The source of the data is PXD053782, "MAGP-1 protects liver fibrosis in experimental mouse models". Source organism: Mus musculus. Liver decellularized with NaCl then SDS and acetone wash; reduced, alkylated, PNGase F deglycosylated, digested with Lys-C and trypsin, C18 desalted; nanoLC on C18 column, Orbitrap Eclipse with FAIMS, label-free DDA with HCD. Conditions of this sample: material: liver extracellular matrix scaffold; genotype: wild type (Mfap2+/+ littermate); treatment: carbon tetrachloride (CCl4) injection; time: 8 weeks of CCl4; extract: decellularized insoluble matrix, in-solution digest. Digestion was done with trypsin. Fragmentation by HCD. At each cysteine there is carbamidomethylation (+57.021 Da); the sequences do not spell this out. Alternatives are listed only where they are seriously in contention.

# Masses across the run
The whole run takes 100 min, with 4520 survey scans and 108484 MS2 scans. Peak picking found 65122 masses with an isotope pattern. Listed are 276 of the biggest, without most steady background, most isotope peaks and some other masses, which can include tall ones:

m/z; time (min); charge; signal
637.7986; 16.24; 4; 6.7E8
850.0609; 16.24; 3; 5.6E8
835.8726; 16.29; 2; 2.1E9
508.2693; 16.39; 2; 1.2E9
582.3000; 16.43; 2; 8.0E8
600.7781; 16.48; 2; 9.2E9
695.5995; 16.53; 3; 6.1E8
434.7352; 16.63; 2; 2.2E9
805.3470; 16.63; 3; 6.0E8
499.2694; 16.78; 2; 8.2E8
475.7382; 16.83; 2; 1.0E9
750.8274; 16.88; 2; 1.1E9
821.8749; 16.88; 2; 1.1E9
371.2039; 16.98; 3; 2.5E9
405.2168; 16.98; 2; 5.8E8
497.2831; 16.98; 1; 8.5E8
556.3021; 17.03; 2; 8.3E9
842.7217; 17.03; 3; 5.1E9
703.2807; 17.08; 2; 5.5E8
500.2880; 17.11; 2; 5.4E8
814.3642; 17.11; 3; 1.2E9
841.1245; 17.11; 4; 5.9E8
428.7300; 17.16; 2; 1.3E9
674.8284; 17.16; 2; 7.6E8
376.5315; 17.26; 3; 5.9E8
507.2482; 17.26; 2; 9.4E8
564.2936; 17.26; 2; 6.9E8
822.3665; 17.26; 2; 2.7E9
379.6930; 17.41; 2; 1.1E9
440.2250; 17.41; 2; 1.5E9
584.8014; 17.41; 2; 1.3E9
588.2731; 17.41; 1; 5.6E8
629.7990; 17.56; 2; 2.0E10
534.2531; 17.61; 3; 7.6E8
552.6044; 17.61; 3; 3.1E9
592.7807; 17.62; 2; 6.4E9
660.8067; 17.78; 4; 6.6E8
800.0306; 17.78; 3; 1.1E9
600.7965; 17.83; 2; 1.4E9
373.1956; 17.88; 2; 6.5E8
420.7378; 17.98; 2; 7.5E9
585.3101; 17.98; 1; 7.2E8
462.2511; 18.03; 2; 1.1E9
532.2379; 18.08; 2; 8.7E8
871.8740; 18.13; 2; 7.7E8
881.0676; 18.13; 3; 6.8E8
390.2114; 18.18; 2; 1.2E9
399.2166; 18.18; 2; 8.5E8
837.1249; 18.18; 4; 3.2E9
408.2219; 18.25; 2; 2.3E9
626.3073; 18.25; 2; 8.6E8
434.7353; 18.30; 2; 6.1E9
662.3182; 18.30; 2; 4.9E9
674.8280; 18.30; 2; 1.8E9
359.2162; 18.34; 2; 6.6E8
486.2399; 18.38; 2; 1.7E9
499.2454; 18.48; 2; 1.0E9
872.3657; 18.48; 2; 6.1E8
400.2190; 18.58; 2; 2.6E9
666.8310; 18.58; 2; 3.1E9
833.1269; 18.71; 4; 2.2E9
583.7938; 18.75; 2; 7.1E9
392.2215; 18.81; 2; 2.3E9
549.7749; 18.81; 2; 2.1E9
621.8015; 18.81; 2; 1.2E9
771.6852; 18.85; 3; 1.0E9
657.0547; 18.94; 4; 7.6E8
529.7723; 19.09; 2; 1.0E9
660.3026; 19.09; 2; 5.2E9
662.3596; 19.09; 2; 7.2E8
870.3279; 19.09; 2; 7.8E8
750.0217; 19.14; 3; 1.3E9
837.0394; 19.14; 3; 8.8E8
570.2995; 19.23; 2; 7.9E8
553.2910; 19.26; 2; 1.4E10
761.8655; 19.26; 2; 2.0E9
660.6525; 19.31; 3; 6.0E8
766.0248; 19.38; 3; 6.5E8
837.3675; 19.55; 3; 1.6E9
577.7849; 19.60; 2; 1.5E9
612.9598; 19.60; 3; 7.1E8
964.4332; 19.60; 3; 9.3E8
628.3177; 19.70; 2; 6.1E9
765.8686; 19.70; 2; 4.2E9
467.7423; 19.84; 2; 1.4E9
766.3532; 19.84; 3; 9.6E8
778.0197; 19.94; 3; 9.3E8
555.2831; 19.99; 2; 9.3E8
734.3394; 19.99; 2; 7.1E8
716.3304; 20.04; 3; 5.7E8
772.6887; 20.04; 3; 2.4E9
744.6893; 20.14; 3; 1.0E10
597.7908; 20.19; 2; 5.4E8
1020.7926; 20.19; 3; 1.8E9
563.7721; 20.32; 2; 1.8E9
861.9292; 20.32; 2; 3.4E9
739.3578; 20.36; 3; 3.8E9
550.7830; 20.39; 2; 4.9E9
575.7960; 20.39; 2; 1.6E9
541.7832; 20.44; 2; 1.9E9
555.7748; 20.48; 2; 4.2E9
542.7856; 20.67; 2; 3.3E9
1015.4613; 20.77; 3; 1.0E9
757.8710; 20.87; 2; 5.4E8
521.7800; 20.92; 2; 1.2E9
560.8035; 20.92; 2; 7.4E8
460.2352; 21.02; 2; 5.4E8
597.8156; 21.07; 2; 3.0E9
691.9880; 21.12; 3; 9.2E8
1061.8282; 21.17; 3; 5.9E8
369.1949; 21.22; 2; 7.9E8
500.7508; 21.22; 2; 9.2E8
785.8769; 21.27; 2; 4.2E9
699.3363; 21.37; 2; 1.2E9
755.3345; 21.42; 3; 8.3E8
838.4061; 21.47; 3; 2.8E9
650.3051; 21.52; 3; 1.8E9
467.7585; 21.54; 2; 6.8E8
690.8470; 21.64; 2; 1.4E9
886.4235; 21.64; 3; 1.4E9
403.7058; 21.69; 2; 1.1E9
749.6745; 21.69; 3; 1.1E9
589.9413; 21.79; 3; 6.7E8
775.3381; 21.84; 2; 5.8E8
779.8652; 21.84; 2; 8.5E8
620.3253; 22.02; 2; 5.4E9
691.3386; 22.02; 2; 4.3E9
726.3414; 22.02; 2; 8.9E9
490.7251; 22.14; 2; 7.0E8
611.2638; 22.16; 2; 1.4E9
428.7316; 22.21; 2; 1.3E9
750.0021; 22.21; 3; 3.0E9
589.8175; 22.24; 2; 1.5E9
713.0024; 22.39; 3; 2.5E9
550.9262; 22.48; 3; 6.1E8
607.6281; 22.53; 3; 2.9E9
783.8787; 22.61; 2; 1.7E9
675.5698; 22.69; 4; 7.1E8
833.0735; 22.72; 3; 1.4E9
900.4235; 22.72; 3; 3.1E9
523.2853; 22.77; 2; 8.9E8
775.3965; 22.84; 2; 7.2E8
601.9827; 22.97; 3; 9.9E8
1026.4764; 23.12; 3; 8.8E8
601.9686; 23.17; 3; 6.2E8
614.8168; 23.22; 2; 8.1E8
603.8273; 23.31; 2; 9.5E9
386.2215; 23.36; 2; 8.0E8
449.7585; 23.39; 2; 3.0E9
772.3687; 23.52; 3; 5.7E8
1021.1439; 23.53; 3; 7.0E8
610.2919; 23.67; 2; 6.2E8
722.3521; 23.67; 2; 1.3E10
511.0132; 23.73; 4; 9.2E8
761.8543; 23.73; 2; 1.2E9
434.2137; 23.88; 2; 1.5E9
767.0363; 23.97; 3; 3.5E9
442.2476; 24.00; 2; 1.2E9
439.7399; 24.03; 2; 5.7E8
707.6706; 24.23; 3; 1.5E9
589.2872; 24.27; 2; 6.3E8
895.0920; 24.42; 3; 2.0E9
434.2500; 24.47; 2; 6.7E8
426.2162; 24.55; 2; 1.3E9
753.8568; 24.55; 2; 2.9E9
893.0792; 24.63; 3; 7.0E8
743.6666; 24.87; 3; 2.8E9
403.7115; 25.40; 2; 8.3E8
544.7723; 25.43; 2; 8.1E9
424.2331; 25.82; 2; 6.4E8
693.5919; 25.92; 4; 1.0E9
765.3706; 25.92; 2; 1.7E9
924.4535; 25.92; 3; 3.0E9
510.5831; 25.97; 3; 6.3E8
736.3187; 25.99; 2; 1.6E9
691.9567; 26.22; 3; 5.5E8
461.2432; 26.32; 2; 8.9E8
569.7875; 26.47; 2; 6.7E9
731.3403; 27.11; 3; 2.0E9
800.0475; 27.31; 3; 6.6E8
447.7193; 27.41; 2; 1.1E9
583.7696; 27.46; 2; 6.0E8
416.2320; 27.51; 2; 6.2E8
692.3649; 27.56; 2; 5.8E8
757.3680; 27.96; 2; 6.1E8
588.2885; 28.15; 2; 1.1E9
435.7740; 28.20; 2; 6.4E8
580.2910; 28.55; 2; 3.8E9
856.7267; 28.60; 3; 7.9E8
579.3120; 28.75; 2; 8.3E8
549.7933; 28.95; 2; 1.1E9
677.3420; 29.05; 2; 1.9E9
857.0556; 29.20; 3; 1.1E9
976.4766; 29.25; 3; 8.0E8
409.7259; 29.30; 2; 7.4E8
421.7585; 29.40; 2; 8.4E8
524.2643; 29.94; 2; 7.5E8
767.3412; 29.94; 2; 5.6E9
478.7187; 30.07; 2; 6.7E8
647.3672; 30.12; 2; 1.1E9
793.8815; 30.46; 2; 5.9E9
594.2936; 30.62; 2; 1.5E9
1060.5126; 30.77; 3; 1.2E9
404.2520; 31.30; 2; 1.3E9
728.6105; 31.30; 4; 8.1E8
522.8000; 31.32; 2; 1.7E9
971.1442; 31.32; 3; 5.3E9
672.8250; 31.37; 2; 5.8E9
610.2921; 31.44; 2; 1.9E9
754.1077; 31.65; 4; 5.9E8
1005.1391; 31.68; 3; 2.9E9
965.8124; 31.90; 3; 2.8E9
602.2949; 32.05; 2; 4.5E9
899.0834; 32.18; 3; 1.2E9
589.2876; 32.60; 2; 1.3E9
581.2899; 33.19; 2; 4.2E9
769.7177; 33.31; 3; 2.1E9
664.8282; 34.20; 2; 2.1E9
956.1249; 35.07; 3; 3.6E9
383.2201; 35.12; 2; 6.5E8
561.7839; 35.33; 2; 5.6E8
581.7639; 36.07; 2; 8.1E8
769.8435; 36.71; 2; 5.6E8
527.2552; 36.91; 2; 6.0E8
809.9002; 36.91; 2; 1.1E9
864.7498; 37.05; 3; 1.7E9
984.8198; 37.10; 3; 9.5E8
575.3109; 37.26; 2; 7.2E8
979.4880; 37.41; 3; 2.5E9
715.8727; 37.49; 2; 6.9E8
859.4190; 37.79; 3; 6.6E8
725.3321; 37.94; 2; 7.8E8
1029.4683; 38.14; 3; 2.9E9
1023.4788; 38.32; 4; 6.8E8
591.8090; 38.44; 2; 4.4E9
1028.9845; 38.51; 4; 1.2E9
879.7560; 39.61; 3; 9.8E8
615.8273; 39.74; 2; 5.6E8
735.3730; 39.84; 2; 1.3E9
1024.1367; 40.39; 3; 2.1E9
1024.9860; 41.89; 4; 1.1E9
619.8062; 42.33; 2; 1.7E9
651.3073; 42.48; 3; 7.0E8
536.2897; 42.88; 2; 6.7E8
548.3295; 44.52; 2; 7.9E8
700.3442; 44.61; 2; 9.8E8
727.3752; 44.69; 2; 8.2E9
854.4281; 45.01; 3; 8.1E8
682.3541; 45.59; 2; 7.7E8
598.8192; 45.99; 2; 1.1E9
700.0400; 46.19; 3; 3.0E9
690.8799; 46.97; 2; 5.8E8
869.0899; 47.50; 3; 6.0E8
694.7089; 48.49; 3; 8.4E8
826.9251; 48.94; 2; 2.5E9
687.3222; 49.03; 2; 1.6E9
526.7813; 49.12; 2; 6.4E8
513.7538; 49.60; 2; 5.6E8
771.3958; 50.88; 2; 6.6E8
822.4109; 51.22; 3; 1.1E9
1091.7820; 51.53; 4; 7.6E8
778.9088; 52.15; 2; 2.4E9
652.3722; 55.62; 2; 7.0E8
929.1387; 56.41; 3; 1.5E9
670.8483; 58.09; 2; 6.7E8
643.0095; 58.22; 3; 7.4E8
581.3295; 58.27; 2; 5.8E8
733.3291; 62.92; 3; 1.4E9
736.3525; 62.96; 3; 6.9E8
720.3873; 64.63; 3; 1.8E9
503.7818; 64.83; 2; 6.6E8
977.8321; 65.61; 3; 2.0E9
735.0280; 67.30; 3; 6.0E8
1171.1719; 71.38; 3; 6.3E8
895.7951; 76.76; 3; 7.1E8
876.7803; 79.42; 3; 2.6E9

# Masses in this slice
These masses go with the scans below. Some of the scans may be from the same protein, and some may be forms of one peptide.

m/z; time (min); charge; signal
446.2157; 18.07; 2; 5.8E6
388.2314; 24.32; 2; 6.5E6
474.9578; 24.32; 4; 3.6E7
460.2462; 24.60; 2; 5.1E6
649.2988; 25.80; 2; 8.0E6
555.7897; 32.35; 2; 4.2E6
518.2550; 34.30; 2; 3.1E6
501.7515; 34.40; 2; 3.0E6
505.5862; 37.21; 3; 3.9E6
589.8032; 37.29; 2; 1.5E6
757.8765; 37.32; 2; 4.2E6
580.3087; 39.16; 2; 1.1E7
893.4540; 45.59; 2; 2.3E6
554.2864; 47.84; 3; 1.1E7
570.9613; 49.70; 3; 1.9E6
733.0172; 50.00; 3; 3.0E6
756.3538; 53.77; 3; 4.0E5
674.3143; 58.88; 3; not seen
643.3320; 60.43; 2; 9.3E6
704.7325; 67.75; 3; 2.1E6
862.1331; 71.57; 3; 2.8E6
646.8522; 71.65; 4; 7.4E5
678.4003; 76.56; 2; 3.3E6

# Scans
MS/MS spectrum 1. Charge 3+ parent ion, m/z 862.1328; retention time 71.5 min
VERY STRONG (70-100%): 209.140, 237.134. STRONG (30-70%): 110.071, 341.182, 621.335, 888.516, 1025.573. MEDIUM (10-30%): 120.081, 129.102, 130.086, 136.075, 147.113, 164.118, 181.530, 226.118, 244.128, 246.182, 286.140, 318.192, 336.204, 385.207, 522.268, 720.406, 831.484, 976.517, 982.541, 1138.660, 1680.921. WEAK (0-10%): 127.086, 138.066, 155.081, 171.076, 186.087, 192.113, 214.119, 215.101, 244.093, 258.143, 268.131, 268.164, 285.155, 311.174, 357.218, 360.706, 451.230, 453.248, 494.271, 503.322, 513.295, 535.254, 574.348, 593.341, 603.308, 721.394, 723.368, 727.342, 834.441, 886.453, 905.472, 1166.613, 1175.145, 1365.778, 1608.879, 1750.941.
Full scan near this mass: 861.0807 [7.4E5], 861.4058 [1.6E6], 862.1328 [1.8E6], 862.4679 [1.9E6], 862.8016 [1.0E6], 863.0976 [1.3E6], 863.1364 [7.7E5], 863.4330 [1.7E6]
Top candidate: HVVDAVVNAANENLLHGSGLAGSLVK - 99%
Protein: Protein mono-ADP-ribosyltransferase PARP9 (Parp9, Q8CAS9)
Explained peaks: 110.071 [imm. H] | 129.102 [y1-18] | 130.086 [y1-17] | 147.113 [y1] | 186.087 [int NA] | 209.140 [a2] | 214.119 [int VN] | 215.101 [int VD] | 226.118 [b4^2] | 237.134 [b2] | 244.093 [int NE] | 246.182 [y2] | 258.143 [int SGL] | 285.155 [int VNA] | 286.140 [int VDA] | 311.174 [b6^2] | 318.192 [b3-18] | 336.204 [b3] | 360.706 [b7^2] | 385.207 [int VVDA] | 451.230 [b4] | 453.248 [b9^2] | 494.271 [a5] | 503.322 [y5] | 513.295 [y11^2] | 522.268 [b5] | 574.348 [y6] | 593.341 [a6] | 621.335 [b6] | 720.406 [b7] | 831.484 [y9] | 834.441 [b8] | 888.516 [y10] | 905.472 [b9] | 976.517 [b10] | 982.541 [y20^2] | 1025.573 [y11] | 1138.660 [y12] | 1365.778 [y14] | 1608.879 [y16] | 1750.941 [y18]

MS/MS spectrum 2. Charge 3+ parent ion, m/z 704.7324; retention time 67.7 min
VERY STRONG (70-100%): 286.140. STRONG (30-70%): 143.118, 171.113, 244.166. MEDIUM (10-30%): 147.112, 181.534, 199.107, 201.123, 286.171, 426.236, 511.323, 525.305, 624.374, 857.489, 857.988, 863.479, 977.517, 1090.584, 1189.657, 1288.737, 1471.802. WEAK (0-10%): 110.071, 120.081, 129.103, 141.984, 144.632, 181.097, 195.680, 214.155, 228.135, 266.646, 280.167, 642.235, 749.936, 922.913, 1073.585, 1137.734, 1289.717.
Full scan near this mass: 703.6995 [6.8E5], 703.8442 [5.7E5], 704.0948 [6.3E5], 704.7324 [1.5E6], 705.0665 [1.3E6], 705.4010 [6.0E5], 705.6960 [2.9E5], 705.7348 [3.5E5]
Top candidate: GLDIPTVQVVINHNTPGLPK - 99%
Protein: Probable ATP-dependent RNA helicase DDX49 (Ddx49, Q4FZF3)
Explained peaks: 110.071 [imm. H] | 129.103 [y1-18] | 143.118 [a2] | 147.112 [y1] | 171.113 [b2] | 181.097 [int PT-18] | 199.107 [int PT] | 201.123 [int TV] | 228.135 [int VQ] | 244.166 [y2] | 286.140 [b3] | 426.236 [int PTVQ] | 511.323 [y5] | 525.305 [int PTVQV] | 624.374 [int PTVQVV] | 857.489 [y16^2] | 857.988 [y16^2 iso1] | 863.479 [y8] | 977.517 [y9] | 1288.737 [y12]

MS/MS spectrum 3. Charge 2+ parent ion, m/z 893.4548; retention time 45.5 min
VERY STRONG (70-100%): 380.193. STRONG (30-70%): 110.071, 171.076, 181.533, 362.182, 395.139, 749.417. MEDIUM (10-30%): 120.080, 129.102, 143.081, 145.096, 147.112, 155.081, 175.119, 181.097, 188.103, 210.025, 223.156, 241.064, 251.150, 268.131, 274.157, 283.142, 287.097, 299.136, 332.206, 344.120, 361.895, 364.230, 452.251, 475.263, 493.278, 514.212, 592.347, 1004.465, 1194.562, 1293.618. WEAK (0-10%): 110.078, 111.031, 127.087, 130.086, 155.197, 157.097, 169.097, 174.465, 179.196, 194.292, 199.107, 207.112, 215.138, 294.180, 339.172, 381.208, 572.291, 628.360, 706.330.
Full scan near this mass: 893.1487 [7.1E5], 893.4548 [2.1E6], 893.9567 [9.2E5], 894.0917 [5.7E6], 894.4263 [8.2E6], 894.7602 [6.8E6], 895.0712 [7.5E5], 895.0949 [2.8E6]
Top candidate: EIHLVSNEDPTVASFK - 99%
Protein: Protein mono-ADP-ribosyltransferase PARP9 (Parp9, Q8CAS9)
Explained peaks: 110.071 [imm. H] | 120.080 [imm. F] | 129.102 [y1-18] | 130.086 [y1-17] | 147.112 [y1] | 181.097 [int PT-18] | 199.107 [int PT] | 215.138 [a2] | 223.156 [int IH-28] | 251.150 [int IH] | 294.180 [y2] | 362.182 [b3-18] | 380.193 [b3] | 381.208 [y3] | 452.251 [y4] | 475.263 [b4-18] | 493.278 [b4] | 592.347 [b5] | 749.417 [y7] | 1194.562 [y11] | 1293.618 [y12]

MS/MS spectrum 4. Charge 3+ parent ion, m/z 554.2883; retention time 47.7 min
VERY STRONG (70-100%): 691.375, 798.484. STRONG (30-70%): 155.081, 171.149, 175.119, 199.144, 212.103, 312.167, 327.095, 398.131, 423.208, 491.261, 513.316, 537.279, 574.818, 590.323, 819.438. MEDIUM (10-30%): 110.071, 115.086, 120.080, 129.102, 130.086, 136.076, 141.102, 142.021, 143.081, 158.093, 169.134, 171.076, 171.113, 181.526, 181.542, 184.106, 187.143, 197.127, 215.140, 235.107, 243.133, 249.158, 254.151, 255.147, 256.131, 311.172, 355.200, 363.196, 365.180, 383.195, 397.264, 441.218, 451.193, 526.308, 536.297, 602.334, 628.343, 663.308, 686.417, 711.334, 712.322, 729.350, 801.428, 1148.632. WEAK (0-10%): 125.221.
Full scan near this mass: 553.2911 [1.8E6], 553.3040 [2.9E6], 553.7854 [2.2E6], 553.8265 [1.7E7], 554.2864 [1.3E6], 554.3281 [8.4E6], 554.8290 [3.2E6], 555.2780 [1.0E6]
Top candidate: QSALEAELQTVQTSR - 99%
Protein: Utrophin (Utrn, E9Q6R7)
Explained peaks: 158.093 [y1-17] | 175.119 [y1] | 363.196 [y3] | 383.195 [b4-17] | 491.261 [y4] | 590.323 [y5] | 691.375 [y6] | 711.334 [b7-18] | 712.322 [b7-17] | 729.350 [b7] | 801.428 [y7-18] | 819.438 [y7]

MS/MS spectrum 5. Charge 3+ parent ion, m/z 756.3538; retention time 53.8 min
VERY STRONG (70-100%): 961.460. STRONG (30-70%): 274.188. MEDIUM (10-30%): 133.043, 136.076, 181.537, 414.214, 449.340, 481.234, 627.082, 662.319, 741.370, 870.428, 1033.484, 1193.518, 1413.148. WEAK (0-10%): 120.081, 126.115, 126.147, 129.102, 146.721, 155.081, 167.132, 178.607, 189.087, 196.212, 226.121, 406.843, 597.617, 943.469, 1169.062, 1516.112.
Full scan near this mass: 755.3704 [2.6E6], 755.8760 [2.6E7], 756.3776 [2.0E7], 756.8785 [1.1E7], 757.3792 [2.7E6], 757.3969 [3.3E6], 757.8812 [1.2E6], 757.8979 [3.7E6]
Top candidate: LHYPMVEYCIPTTSGEDVR - 90%
Protein: Utrophin (Utrn, E9Q6R7)
Explained peaks: 133.043 [imm. C(cam)] | 136.076 [imm. Y] | 189.087 [int TS] | 274.188 [y2] | 414.214 [b3] | 481.234 [y9^2] | 662.319 [y6] | 741.370 [b6] | 870.428 [b7] | 961.460 [y9] | 1033.484 [b8] | 1193.518 [b9]

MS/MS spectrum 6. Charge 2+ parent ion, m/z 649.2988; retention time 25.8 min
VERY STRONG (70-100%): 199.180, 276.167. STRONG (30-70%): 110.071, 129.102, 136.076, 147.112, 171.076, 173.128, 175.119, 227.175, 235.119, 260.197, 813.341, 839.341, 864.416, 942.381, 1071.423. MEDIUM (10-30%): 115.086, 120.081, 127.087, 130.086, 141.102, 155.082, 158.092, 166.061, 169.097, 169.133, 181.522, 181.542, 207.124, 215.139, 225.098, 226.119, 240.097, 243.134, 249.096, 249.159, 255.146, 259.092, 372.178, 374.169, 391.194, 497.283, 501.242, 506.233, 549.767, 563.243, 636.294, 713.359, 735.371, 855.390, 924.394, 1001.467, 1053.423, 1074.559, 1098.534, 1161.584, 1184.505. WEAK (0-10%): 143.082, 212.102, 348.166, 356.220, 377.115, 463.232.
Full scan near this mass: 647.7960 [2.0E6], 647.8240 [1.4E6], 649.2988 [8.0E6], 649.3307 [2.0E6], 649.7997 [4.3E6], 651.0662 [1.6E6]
Top candidate: LLEEYSGDDTR - 99%
Protein: Utrophin (Utrn, E9Q6R7)
Explained peaks: 136.076 [imm. Y] | 158.092 [y1-17] | 175.119 [y1] | 199.180 [a2] | 227.175 [b2] | 276.167 [y2] | 356.220 [b3] | 372.178 [int LEE] | 374.169 [y3-17] | 391.194 [y3] | 563.243 [y5] | 813.341 [y7] | 942.381 [y8] | 1053.423 [y9-18] | 1071.423 [y9] | 1184.505 [y10]

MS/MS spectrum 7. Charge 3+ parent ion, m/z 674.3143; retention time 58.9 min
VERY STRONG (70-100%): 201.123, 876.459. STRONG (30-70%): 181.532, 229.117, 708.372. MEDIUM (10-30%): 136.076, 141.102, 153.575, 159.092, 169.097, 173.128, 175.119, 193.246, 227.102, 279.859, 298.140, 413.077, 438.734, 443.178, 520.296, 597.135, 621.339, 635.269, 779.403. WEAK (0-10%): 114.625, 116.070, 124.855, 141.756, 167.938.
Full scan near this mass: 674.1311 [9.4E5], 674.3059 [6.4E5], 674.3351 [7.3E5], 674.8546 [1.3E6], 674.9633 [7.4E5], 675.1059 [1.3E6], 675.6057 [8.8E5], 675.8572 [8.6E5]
Top candidate: DLSSWGGPETDPASTMTLR - 90%
Protein: Protein mono-ADP-ribosyltransferase PARP9 (Parp9, Q8CAS9)
Explained peaks: 141.102 [int PA-28] | 159.092 [imm. W] | 169.097 [int PA] | 175.119 [y1] | 201.123 [a2] | 227.102 [int PE] | 229.117 [b2] | 298.140 [b3-18] | 438.734 [y8^2] | 443.178 [int PETD] | 520.296 [y4] | 621.339 [y5] | 708.372 [y6] | 779.403 [y7] | 876.459 [y8]

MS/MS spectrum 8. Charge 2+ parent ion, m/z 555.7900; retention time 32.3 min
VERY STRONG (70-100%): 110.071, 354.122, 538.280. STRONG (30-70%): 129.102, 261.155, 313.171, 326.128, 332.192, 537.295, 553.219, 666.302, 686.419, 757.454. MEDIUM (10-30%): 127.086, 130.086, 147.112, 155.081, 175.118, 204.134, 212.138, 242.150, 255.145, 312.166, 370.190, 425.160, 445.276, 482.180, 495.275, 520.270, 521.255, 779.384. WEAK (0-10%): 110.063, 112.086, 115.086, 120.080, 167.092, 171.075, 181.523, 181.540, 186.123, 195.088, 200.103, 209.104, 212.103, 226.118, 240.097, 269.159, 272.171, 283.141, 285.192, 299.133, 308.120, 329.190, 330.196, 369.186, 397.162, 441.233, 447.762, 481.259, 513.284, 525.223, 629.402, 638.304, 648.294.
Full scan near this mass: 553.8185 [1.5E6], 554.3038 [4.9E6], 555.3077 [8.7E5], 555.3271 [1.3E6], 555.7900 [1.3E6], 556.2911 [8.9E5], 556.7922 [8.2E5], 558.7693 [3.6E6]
Top candidate: [+27.9949]-MGHAGAIIAGGK - 90%
Protein: Succinate--CoA ligase [ADP/GDP-forming] subunit alpha, mitochondrial (Suclg1, Q9WUM5)
Explained peaks: 110.071 [imm. H] | 129.102 [y1-18] | 130.086 [y1-17] | 147.112 [y1] | 167.092 [int GH-28] | 186.123 [y2-18] | 195.088 [int GH] | 200.103 [int AGA] | 204.134 [y2] | 209.104 [int HA] | 242.150 [int GAI] | 261.155 [y3] | 326.128 [a3] | 332.192 [y4] | 354.122 [b3] | 397.162 [a4] | 425.160 [b4] | 445.276 [y5] | 447.762 [y10^2] | 482.180 [b5] | 525.223 [a6] | 553.219 [b6] | 629.402 [y7] | 638.304 [a7] | 648.294 [b7-18] | 666.302 [b7] | 686.419 [y8] | 757.454 [y9] | 779.384 [b8]

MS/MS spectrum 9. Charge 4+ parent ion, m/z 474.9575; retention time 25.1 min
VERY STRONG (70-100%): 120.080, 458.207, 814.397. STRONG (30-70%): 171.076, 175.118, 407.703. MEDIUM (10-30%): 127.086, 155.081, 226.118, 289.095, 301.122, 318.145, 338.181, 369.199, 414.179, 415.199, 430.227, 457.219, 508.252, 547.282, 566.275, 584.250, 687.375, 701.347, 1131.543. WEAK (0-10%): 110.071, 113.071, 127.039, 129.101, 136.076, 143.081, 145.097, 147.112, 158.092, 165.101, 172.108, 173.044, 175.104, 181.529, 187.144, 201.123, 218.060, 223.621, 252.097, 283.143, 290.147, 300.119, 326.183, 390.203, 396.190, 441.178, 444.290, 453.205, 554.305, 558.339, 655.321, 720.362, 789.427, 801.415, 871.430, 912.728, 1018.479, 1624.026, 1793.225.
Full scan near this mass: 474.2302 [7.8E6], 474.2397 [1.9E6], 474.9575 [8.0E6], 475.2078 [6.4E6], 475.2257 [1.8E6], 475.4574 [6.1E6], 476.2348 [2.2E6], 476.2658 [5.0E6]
Top candidate: unknown

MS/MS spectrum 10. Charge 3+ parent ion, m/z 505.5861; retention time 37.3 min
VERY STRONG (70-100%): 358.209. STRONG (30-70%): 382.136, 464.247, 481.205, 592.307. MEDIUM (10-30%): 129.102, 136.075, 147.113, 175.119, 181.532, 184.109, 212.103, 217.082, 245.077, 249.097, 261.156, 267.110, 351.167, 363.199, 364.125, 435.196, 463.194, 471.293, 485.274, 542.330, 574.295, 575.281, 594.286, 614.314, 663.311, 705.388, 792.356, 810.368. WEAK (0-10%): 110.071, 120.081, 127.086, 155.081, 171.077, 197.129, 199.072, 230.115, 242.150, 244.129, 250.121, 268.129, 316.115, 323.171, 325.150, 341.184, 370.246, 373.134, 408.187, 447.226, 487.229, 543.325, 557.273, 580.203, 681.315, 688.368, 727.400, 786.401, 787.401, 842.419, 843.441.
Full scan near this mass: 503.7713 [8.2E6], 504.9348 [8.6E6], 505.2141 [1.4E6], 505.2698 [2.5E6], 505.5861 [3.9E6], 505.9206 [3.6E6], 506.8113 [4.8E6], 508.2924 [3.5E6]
Top candidate: EHDVLSELQTSTR - 99%
Protein: Protein mono-ADP-ribosyltransferase PARP9 (Parp9, Q8CAS9)
Explained peaks: 110.071 [imm. H] | 175.119 [y1] | 199.072 [int SE-18] | 212.103 [int QT-18] | 217.082 [int SE] | 230.115 [int QT] | 242.150 [int LQ] | 249.097 [b2-18] | 267.110 [b2] | 363.199 [y3] | 364.125 [b3-18] | 382.136 [b3] | 447.226 [y4-17] | 463.194 [b4-18] | 464.247 [y4] | 481.205 [b4] | 574.295 [y5-18] | 575.281 [y5-17] | 592.307 [y5] | 594.286 [b5] | 663.311 [b6-18] | 681.315 [b6] | 688.368 [y6-17] | 705.388 [y6] | 792.356 [b7-18] | 810.368 [b7]
Likely co-fragmented peptide: KLQDEIDEALPNK, 3+, precursor 504.93. Ions: 147.113 [y1] | 261.156 [y2] | 358.209 [y3] | 370.246 [b3] | 471.293 [y4] | 485.274 [b4] | 542.330 [y5] | 614.314 [b5] | 727.400 [b6] | 786.401 [y7]

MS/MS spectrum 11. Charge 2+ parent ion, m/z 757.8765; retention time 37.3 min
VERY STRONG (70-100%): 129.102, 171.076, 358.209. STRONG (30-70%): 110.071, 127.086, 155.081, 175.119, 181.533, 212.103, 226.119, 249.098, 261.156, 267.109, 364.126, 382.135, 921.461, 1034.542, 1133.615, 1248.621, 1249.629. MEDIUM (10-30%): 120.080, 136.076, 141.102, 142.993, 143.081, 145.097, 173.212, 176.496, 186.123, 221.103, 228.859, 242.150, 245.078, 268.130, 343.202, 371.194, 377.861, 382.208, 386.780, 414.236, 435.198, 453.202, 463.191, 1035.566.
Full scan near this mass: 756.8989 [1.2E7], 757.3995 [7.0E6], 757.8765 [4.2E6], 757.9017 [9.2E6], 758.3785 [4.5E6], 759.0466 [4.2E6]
Same neutral mass as scan 10, in a different charge state and at about the same time. Shared peaks include scan 10's b2, b3 and y1.
Top candidate: EHDVLSELQTSTR - 90%
Protein: Protein mono-ADP-ribosyltransferase PARP9 (Parp9, Q8CAS9)
Explained peaks: 110.071 [imm. H] | 175.119 [y1] | 249.098 [b2-18] | 267.109 [b2] | 364.126 [b3-18] | 371.194 [int ELQ] | 382.135 [b3] | 463.191 [b4-18] | 921.461 [y8] | 1034.542 [y9] | 1133.615 [y10] | 1248.621 [y11] | 1249.629 [y11 iso1]

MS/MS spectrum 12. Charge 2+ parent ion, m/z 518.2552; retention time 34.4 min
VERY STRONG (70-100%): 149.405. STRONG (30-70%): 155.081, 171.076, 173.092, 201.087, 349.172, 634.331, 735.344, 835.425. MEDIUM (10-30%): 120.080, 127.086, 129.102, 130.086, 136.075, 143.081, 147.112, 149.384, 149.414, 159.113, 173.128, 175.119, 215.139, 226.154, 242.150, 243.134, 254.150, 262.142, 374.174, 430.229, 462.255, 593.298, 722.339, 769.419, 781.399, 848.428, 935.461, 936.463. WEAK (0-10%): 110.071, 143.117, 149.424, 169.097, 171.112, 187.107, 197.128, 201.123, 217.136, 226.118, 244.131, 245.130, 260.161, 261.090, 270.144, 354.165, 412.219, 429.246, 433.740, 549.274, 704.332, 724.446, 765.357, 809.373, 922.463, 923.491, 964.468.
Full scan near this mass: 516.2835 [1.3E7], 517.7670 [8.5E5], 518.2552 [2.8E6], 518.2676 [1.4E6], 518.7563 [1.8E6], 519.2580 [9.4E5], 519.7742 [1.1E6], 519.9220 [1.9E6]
Top candidate: AELEMLSDK - 99%
Protein: Utrophin (Utrn, E9Q6R7)
Explained peaks: 129.102 [y1-18] | 130.086 [y1-17] | 147.112 [y1] | 173.092 [a2] | 201.087 [b2] | 244.131 [y2-18] | 262.142 [y2] | 349.172 [y3] | 374.174 [int LEM] | 462.255 [y4] | 593.298 [y5] | 704.332 [y6-18] | 722.339 [y6] | 835.425 [y7] | 964.468 [y8]

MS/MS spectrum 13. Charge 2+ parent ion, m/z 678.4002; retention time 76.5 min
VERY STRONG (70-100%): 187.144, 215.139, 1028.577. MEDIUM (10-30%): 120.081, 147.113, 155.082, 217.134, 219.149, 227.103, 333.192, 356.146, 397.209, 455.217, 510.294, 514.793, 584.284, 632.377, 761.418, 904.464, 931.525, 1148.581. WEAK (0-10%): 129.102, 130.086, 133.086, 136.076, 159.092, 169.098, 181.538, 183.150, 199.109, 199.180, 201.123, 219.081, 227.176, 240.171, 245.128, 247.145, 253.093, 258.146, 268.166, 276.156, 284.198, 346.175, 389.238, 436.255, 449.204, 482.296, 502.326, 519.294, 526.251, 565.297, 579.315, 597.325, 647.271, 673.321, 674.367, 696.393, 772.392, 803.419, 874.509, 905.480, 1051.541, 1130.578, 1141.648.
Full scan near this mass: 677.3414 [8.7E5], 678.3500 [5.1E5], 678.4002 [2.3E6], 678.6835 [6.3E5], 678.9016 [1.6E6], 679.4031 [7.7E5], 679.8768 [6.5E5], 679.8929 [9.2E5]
Top candidate: TLIPGIELSVWK - 99%
Protein: Protein mono-ADP-ribosyltransferase PARP9 (Parp9, Q8CAS9)
Explained peaks: 129.102 [y1-18] | 130.086 [y1-17] | 147.113 [y1] | 155.082 [int PG] | 159.092 [imm. W] | 187.144 [a2] | 199.180 [int LI-28] | 201.123 [int LS] | 215.139 [b2] | 227.176 [int LI] | 268.166 [int IPG] | 333.192 [y2] | 397.209 [int PGIE] | 482.296 [b5] | 510.294 [int PGIEL] | 514.793 [y9^2] | 519.294 [y4] | 597.325 [int PGIELS] | 632.377 [y5] | 761.418 [y6] | 874.509 [y7] | 931.525 [y8] | 1028.577 [y9]
Likely co-fragmented peptide: FVAPEEVLPFTEGDILEK, 3+, precursor 678.35. Ions: 247.145 [b2] | 276.156 [y2] | 389.238 [y3] | 502.326 [y4] | 673.321 [b6] | 674.367 [y6] | 772.392 [b7] | 803.419 [y7] | 904.464 [y8] | 1148.581 [y10]

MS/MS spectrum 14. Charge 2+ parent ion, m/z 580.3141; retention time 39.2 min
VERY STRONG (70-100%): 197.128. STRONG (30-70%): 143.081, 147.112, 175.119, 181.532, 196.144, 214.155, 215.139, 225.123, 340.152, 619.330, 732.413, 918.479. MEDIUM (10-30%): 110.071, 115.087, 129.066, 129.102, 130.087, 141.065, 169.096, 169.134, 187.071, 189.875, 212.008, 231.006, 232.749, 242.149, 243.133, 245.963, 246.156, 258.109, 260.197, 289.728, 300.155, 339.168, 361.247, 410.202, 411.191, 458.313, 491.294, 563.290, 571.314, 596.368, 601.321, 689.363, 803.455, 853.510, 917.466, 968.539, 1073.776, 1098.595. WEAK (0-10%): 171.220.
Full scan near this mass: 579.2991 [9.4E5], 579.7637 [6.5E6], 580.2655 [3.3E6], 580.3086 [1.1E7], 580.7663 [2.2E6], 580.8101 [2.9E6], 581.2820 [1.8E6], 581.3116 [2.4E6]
Top candidate: QLDAIEETIK - 99%
Protein: Utrophin (Utrn, E9Q6R7)
Explained peaks: 129.102 [y1-18] | 130.087 [y1-17] | 147.112 [y1] | 214.155 [a2] | 225.123 [b2-17] | 242.149 [b2] | 260.197 [y2] | 300.155 [int LDA] | 339.168 [b3-18] | 340.152 [b3-17] | 361.247 [y3] | 410.202 [b4-18] | 411.191 [b4-17] | 571.314 [precursor-18^2] | 601.321 [y5-18] | 619.330 [y5] | 732.413 [y6] | 803.455 [y7] | 918.479 [y8]

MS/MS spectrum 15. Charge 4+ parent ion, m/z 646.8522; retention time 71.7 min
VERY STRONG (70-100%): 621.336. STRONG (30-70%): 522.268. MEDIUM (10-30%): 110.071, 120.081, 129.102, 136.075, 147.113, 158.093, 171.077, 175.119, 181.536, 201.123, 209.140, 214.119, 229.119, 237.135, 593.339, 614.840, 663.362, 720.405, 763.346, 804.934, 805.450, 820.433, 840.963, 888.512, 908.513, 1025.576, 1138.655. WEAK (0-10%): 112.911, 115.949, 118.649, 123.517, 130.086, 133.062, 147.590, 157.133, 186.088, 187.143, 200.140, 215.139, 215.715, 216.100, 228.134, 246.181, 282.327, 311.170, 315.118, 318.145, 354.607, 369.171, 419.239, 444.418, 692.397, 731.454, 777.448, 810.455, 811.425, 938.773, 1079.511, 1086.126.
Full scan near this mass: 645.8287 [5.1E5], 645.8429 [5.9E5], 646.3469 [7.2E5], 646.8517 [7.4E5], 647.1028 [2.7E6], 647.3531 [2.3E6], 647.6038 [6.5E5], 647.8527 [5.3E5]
Same neutral mass as scan 1, in a different charge state and at about the same time. Recurring here: scan 1's b6, b6^2, b7, y1, y2, y10, y11 and y12.
Top candidate: HVVDAVVNAANENLLHGSGLAGSLVK - 90%
Protein: Protein mono-ADP-ribosyltransferase PARP9 (Parp9, Q8CAS9)
Explained peaks: 110.071 [imm. H] | 129.102 [y1-18] | 130.086 [y1-17] | 147.113 [y1] | 158.093 [int NA-28] | 186.088 [int NA] | 200.140 [int NL-28] | 201.123 [int SL] | 209.140 [a2] | 214.119 [int VN] | 215.139 [y4-17^2] | 216.100 [int AGS] | 228.134 [int NL] | 237.135 [b2] | 246.181 [y2] | 311.170 [b6^2] | 522.268 [b5] | 593.339 [a6] | 621.336 [b6] | 720.405 [b7] | 804.934 [y16^2] | 888.512 [y10] | 1025.576 [y11] | 1138.655 [y12]

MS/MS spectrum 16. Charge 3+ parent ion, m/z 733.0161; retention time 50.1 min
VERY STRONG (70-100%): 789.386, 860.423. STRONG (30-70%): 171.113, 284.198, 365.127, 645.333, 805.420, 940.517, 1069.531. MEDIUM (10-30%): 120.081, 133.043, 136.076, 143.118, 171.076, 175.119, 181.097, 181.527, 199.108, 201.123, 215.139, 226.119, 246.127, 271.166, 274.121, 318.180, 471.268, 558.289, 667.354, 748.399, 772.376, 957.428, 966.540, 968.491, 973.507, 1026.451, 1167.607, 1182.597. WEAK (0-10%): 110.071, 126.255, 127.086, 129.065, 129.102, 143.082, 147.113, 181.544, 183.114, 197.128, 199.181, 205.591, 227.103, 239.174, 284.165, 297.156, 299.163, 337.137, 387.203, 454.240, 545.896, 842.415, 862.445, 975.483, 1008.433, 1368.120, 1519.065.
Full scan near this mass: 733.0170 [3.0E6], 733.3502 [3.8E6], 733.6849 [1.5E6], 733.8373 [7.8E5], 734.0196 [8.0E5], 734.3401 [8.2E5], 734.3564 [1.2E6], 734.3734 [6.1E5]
Top candidate: FGCISTLSCPTLAGSSSPAQR - 90%
Protein: Protein mono-ADP-ribosyltransferase PARP9 (Parp9, Q8CAS9)
Explained peaks: 120.081 [imm. F] | 133.043 [imm. C(cam)] | 175.119 [y1] | 297.156 [int PAQ] | 337.137 [a3] | 365.127 [b3] | 454.240 [y4-17] | 471.268 [y4] | 645.333 [y6] | 789.386 [y8] | 842.415 [y9-18] | 860.423 [y9] | 973.507 [y10] | 1008.433 [b9-18]
Likely co-fragmented peptide: AVLITYGPYAVNGK, 2+, precursor 733.41. Ions: 147.113 [y1] | 171.113 [b2] | 284.198 [b3] | 318.180 [y3] | 748.399 [y7] | 805.420 [y8] | 968.491 [y9] | 1069.531 [y10]

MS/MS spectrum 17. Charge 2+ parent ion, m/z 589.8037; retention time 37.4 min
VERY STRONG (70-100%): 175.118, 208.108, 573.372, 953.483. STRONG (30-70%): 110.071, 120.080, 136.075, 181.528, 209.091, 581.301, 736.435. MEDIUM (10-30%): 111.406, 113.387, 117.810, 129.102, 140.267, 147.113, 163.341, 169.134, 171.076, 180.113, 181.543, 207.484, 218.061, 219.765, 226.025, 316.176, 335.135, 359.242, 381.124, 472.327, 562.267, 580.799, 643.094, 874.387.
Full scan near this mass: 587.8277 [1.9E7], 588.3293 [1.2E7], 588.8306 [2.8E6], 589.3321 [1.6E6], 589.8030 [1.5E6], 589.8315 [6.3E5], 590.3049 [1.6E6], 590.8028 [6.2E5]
Top candidate: QPGCYTLALR - 99%
Protein: Chimaerin (Chn2, Q3V2R3)
Explained peaks: 136.075 [imm. Y] | 175.118 [y1] | 208.108 [b2-18] | 209.091 [b2-17] | 218.061 [int GC] | 359.242 [y3] | 381.124 [int GCY] | 472.327 [y4] | 573.372 [y5] | 580.799 [precursor-18^2] | 581.301 [precursor-17^2] | 736.435 [y6] | 874.387 [b8-17] | 953.483 [y8]

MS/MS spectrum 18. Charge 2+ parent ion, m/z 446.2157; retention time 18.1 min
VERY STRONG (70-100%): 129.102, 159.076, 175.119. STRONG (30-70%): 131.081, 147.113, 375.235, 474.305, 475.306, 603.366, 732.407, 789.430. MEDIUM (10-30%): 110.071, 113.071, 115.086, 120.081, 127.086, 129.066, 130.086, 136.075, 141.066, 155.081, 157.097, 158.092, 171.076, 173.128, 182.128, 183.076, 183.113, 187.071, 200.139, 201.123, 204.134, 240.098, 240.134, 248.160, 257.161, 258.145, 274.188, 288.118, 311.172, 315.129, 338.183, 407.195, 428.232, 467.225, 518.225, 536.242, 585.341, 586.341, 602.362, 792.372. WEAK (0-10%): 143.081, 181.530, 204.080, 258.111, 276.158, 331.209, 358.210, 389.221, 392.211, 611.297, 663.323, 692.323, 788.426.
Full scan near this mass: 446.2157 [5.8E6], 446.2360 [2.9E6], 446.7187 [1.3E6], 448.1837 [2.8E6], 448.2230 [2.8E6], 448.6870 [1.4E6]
Top candidate: QAGVEMEK - 90%
Protein: Protein mono-ADP-ribosyltransferase PARP9 (Parp9, Q8CAS9)
Explained peaks: 129.102 [y1-18] | 130.086 [y1-17] | 147.113 [y1] | 183.076 [b2-17] | 240.098 [b3-17] | 258.145 [y2-18] | 276.158 [y2] | 338.183 [b4-18] | 407.195 [y3] | 467.225 [b5-18] | 518.225 [y4-18] | 536.242 [y4] | 692.323 [y6]
Likely co-fragmented peptide: TGEQVTVR, 2+, precursor 445.24. Ions: 159.076 [b2] | 175.119 [y1] | 274.188 [y2] | 288.118 [b3] | 375.235 [y3] | 474.305 [y4] | 602.362 [y5] | 788.426 [y7]

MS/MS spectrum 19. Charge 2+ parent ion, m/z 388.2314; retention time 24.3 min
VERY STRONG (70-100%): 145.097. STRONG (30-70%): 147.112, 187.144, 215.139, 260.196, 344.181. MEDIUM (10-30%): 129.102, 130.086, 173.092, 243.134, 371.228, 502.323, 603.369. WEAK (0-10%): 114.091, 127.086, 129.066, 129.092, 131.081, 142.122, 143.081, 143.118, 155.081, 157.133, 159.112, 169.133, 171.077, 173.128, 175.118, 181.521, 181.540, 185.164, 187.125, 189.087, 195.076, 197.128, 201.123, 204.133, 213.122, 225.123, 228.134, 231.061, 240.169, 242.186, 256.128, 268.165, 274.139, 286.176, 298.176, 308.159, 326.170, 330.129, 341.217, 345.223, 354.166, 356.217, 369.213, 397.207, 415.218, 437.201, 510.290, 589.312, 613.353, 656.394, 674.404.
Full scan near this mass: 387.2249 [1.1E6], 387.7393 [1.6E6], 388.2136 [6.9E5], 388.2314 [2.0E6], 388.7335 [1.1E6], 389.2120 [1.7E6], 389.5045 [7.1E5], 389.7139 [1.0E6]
Top candidate: TATLEIK - 95%
Protein: Protein mono-ADP-ribosyltransferase PARP9 (Parp9, Q8CAS9)
Explained peaks: 129.102 [y1-18] | 130.086 [y1-17] | 145.097 [a2] | 147.112 [y1] | 155.081 [b2-18] | 173.092 [b2] | 187.144 [int TL-28] | 197.128 [int TL-18] | 215.139 [int TL] | 225.123 [int LE-18] | 242.186 [y2-18] | 243.134 [int LE] | 256.128 [b3-18] | 260.196 [y2] | 268.165 [int ATL-18] | 274.139 [b3] | 286.176 [int ATL] | 326.170 [int TLE-18] | 344.181 [int TLE] | 356.217 [int LEI] | 369.213 [b4-18] | 371.228 [y3-18] | 415.218 [int ATLE] | 502.323 [y4] | 603.369 [y5] | 656.394 [y6-18] | 674.404 [y6]

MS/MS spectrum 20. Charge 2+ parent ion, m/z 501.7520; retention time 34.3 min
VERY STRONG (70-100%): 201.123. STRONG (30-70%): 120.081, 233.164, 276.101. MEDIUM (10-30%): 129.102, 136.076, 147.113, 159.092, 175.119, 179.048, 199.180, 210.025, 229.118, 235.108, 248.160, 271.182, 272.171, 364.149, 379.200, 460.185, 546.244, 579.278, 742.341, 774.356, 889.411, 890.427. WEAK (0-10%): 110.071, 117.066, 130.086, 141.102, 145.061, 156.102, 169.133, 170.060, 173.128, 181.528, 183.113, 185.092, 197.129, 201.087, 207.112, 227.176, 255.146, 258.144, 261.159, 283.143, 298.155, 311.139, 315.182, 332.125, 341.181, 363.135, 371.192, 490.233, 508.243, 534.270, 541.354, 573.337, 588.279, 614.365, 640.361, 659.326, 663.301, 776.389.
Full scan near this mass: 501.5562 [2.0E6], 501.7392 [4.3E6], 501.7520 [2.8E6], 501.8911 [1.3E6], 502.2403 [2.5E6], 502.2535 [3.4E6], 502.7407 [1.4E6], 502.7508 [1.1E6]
Top candidate: IFYAEMTK - 99%
Protein: Protein mono-ADP-ribosyltransferase PARP9 (Parp9, Q8CAS9)
Explained peaks: 120.081 [imm. F] | 129.102 [y1-18] | 130.086 [y1-17] | 136.076 [imm. Y] | 147.113 [y1] | 233.164 [a2] | 248.160 [y2] | 261.159 [b2] | 332.125 [int AEM] | 364.149 [int YAE] | 379.200 [y3] | 490.233 [y4-18] | 508.243 [y4] | 579.278 [y5] | 742.341 [y6] | 889.411 [y7]

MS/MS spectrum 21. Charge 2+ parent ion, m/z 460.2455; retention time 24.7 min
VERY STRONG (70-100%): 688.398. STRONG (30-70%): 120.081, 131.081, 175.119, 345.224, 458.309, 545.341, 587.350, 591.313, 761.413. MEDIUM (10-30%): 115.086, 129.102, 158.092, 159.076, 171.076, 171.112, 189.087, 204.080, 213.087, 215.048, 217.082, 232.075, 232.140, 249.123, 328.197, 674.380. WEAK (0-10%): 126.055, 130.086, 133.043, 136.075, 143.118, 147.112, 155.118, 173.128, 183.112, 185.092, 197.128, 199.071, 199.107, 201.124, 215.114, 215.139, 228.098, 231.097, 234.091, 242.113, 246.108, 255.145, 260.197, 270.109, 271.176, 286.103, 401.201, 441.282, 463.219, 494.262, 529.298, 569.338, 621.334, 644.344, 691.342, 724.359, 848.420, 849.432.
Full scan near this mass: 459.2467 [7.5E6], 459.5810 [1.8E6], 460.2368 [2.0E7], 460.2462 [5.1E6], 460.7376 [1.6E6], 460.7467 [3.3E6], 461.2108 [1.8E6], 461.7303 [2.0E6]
Top candidate: SASESILGR - 99%
Protein: Protein mono-ADP-ribosyltransferase PARP9 (Parp9, Q8CAS9)
Explained peaks: 131.081 [a2] | 143.118 [int LG-28] | 158.092 [y1-17] | 159.076 [b2] | 171.112 [int LG] | 173.128 [int SI-28] | 175.119 [y1] | 183.112 [int SI-18] | 189.087 [int SE-28] | 199.071 [int SE-18] | 201.124 [int SI] | 215.114 [y2-17] | 217.082 [int SE] | 228.098 [b3-18] | 232.140 [y2] | 246.108 [b3] | 328.197 [y3-17] | 345.224 [y3] | 441.282 [y4-17] | 458.309 [y4] | 545.341 [y5] | 674.380 [y6] | 761.413 [y7]

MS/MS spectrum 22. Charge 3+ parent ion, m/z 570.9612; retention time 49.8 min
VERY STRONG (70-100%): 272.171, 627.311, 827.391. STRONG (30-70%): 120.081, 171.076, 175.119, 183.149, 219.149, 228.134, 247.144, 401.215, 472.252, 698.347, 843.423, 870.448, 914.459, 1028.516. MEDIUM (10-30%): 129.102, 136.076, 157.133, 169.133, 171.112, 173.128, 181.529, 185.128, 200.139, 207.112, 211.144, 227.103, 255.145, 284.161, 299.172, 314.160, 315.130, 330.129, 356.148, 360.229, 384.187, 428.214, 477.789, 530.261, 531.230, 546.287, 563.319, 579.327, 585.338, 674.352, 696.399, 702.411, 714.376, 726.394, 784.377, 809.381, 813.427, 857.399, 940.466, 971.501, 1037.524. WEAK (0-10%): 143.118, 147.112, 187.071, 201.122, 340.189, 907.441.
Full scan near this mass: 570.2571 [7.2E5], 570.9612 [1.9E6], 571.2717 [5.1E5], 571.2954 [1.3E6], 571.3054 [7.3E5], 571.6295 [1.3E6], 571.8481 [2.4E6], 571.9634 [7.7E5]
Top candidate: VFLADQPIEAPEEPR - 99%
Protein: Utrophin (Utrn, E9Q6R7)
Explained peaks: 120.081 [imm. F] | 157.133 [int LA-28] | 175.119 [y1] | 183.149 [int PI-28] | 185.128 [int LA] | 187.071 [int AD] | 211.144 [int PI] | 219.149 [a2] | 227.103 [int PE] | 247.144 [b2] | 255.145 [y2-17] | 272.171 [y2] | 314.160 [y5^2] | 315.130 [int ADQ] | 340.189 [int PIE] | 356.148 [int PEE] | 360.229 [b3] | 384.187 [y3-17] | 401.215 [y3] | 428.214 [int LADQ] | 530.261 [y4] | 546.287 [b5] | 627.311 [y5] | 674.352 [b6] | 698.347 [y6] | 809.381 [y7-18] | 827.391 [y7] | 940.466 [y8] | 1037.524 [y9]
Likely co-fragmented peptide: IGTGSFGTVFR, 2+, precursor 571.30. Ions: 171.112 [b2] | 579.327 [y5] | 726.394 [y6] | 813.427 [y7] | 870.448 [y8] | 971.501 [y9] | 1028.516 [y10]

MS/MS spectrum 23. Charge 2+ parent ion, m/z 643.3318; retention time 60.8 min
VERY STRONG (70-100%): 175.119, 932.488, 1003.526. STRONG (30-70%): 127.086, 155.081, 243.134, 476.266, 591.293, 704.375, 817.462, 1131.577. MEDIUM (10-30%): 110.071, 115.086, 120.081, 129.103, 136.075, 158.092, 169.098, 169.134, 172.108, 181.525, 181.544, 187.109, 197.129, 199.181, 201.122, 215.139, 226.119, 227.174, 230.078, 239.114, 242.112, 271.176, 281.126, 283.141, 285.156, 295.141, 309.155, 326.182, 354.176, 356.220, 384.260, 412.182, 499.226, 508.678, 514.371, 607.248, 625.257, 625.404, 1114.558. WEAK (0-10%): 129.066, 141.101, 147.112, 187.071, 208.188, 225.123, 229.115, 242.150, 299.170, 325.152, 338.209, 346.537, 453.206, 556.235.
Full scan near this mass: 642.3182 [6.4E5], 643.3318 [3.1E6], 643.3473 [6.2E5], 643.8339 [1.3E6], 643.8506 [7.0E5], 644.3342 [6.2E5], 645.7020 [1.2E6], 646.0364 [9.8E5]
Top candidate: GPQADLIDAVMR - 99%
Protein: Protein mono-ADP-ribosyltransferase PARP9 (Parp9, Q8CAS9)
Explained peaks: 127.086 [a2] | 155.081 [b2] | 158.092 [y1-17] | 175.119 [y1] | 187.071 [int AD] | 199.181 [int LI-28] | 226.119 [int PQ] | 227.174 [int LI] | 283.141 [b3] | 326.182 [a4] | 354.176 [b4] | 412.182 [int PQAD] | 476.266 [y4] | 591.293 [y5] | 704.375 [y6] | 817.462 [y7] | 932.488 [y8] | 1003.526 [y9] | 1114.558 [y10-17] | 1131.577 [y10]

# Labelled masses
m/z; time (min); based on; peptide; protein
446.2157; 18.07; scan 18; QAGVEMEK; Parp9
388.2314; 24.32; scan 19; TATLEIK; Parp9
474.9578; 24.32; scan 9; not assigned; -
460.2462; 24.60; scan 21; SASESILGR; Parp9
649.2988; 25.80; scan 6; LLEEYSGDDTR; Utrn
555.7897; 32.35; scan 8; [+27.9949]-MGHAGAIIAGGK; Suclg1
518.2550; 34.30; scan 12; AELEMLSDK; Utrn
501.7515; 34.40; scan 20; IFYAEMTK; Parp9
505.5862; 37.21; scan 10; EHDVLSELQTSTR; Parp9
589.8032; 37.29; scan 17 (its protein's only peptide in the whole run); QPGCYTLALR; Chn2 (rests on one peptide)
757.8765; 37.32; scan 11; EHDVLSELQTSTR; Parp9
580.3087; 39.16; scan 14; QLDAIEETIK; Utrn
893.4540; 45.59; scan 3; EIHLVSNEDPTVASFK; Parp9
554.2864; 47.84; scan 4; QSALEAELQTVQTSR; Utrn
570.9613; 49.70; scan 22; VFLADQPIEAPEEPR; Utrn
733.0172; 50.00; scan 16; FGCISTLSCPTLAGSSSPAQR; Parp9
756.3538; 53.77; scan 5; LHYPMVEYCIPTTSGEDVR; Utrn
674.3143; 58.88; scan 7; DLSSWGGPETDPASTMTLR; Parp9
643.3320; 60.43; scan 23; GPQADLIDAVMR; Parp9
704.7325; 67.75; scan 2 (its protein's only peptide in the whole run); GLDIPTVQVVINHNTPGLPK; Ddx49 (rests on one peptide)
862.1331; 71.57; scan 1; HVVDAVVNAANENLLHGSGLAGSLVK; Parp9
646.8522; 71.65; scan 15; HVVDAVVNAANENLLHGSGLAGSLVK; Parp9
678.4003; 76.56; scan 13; TLIPGIELSVWK; Parp9

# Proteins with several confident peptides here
- Scans 1, 3, 7, 10, 11, 13, 15, 16, 18, 19, 20, 21 and 23: 11 peptides of Protein mono-ADP-ribosyltransferase PARP9 (Parp9, Q8CAS9). These scans cover residues 90-110, 115-126, 132-157, 276-319, 362-369, 483-490, 566-578 and 589-607 of its 866 residues.
- Scans 4, 5, 6, 12, 14 and 22: 6 peptides of Utrophin (Utrn, E9Q6R7). These scans cover residues 806-815, 2142-2150, 2399-2409, 2433-2447, 2623-2637 and 3107-3125 of its 3430 residues.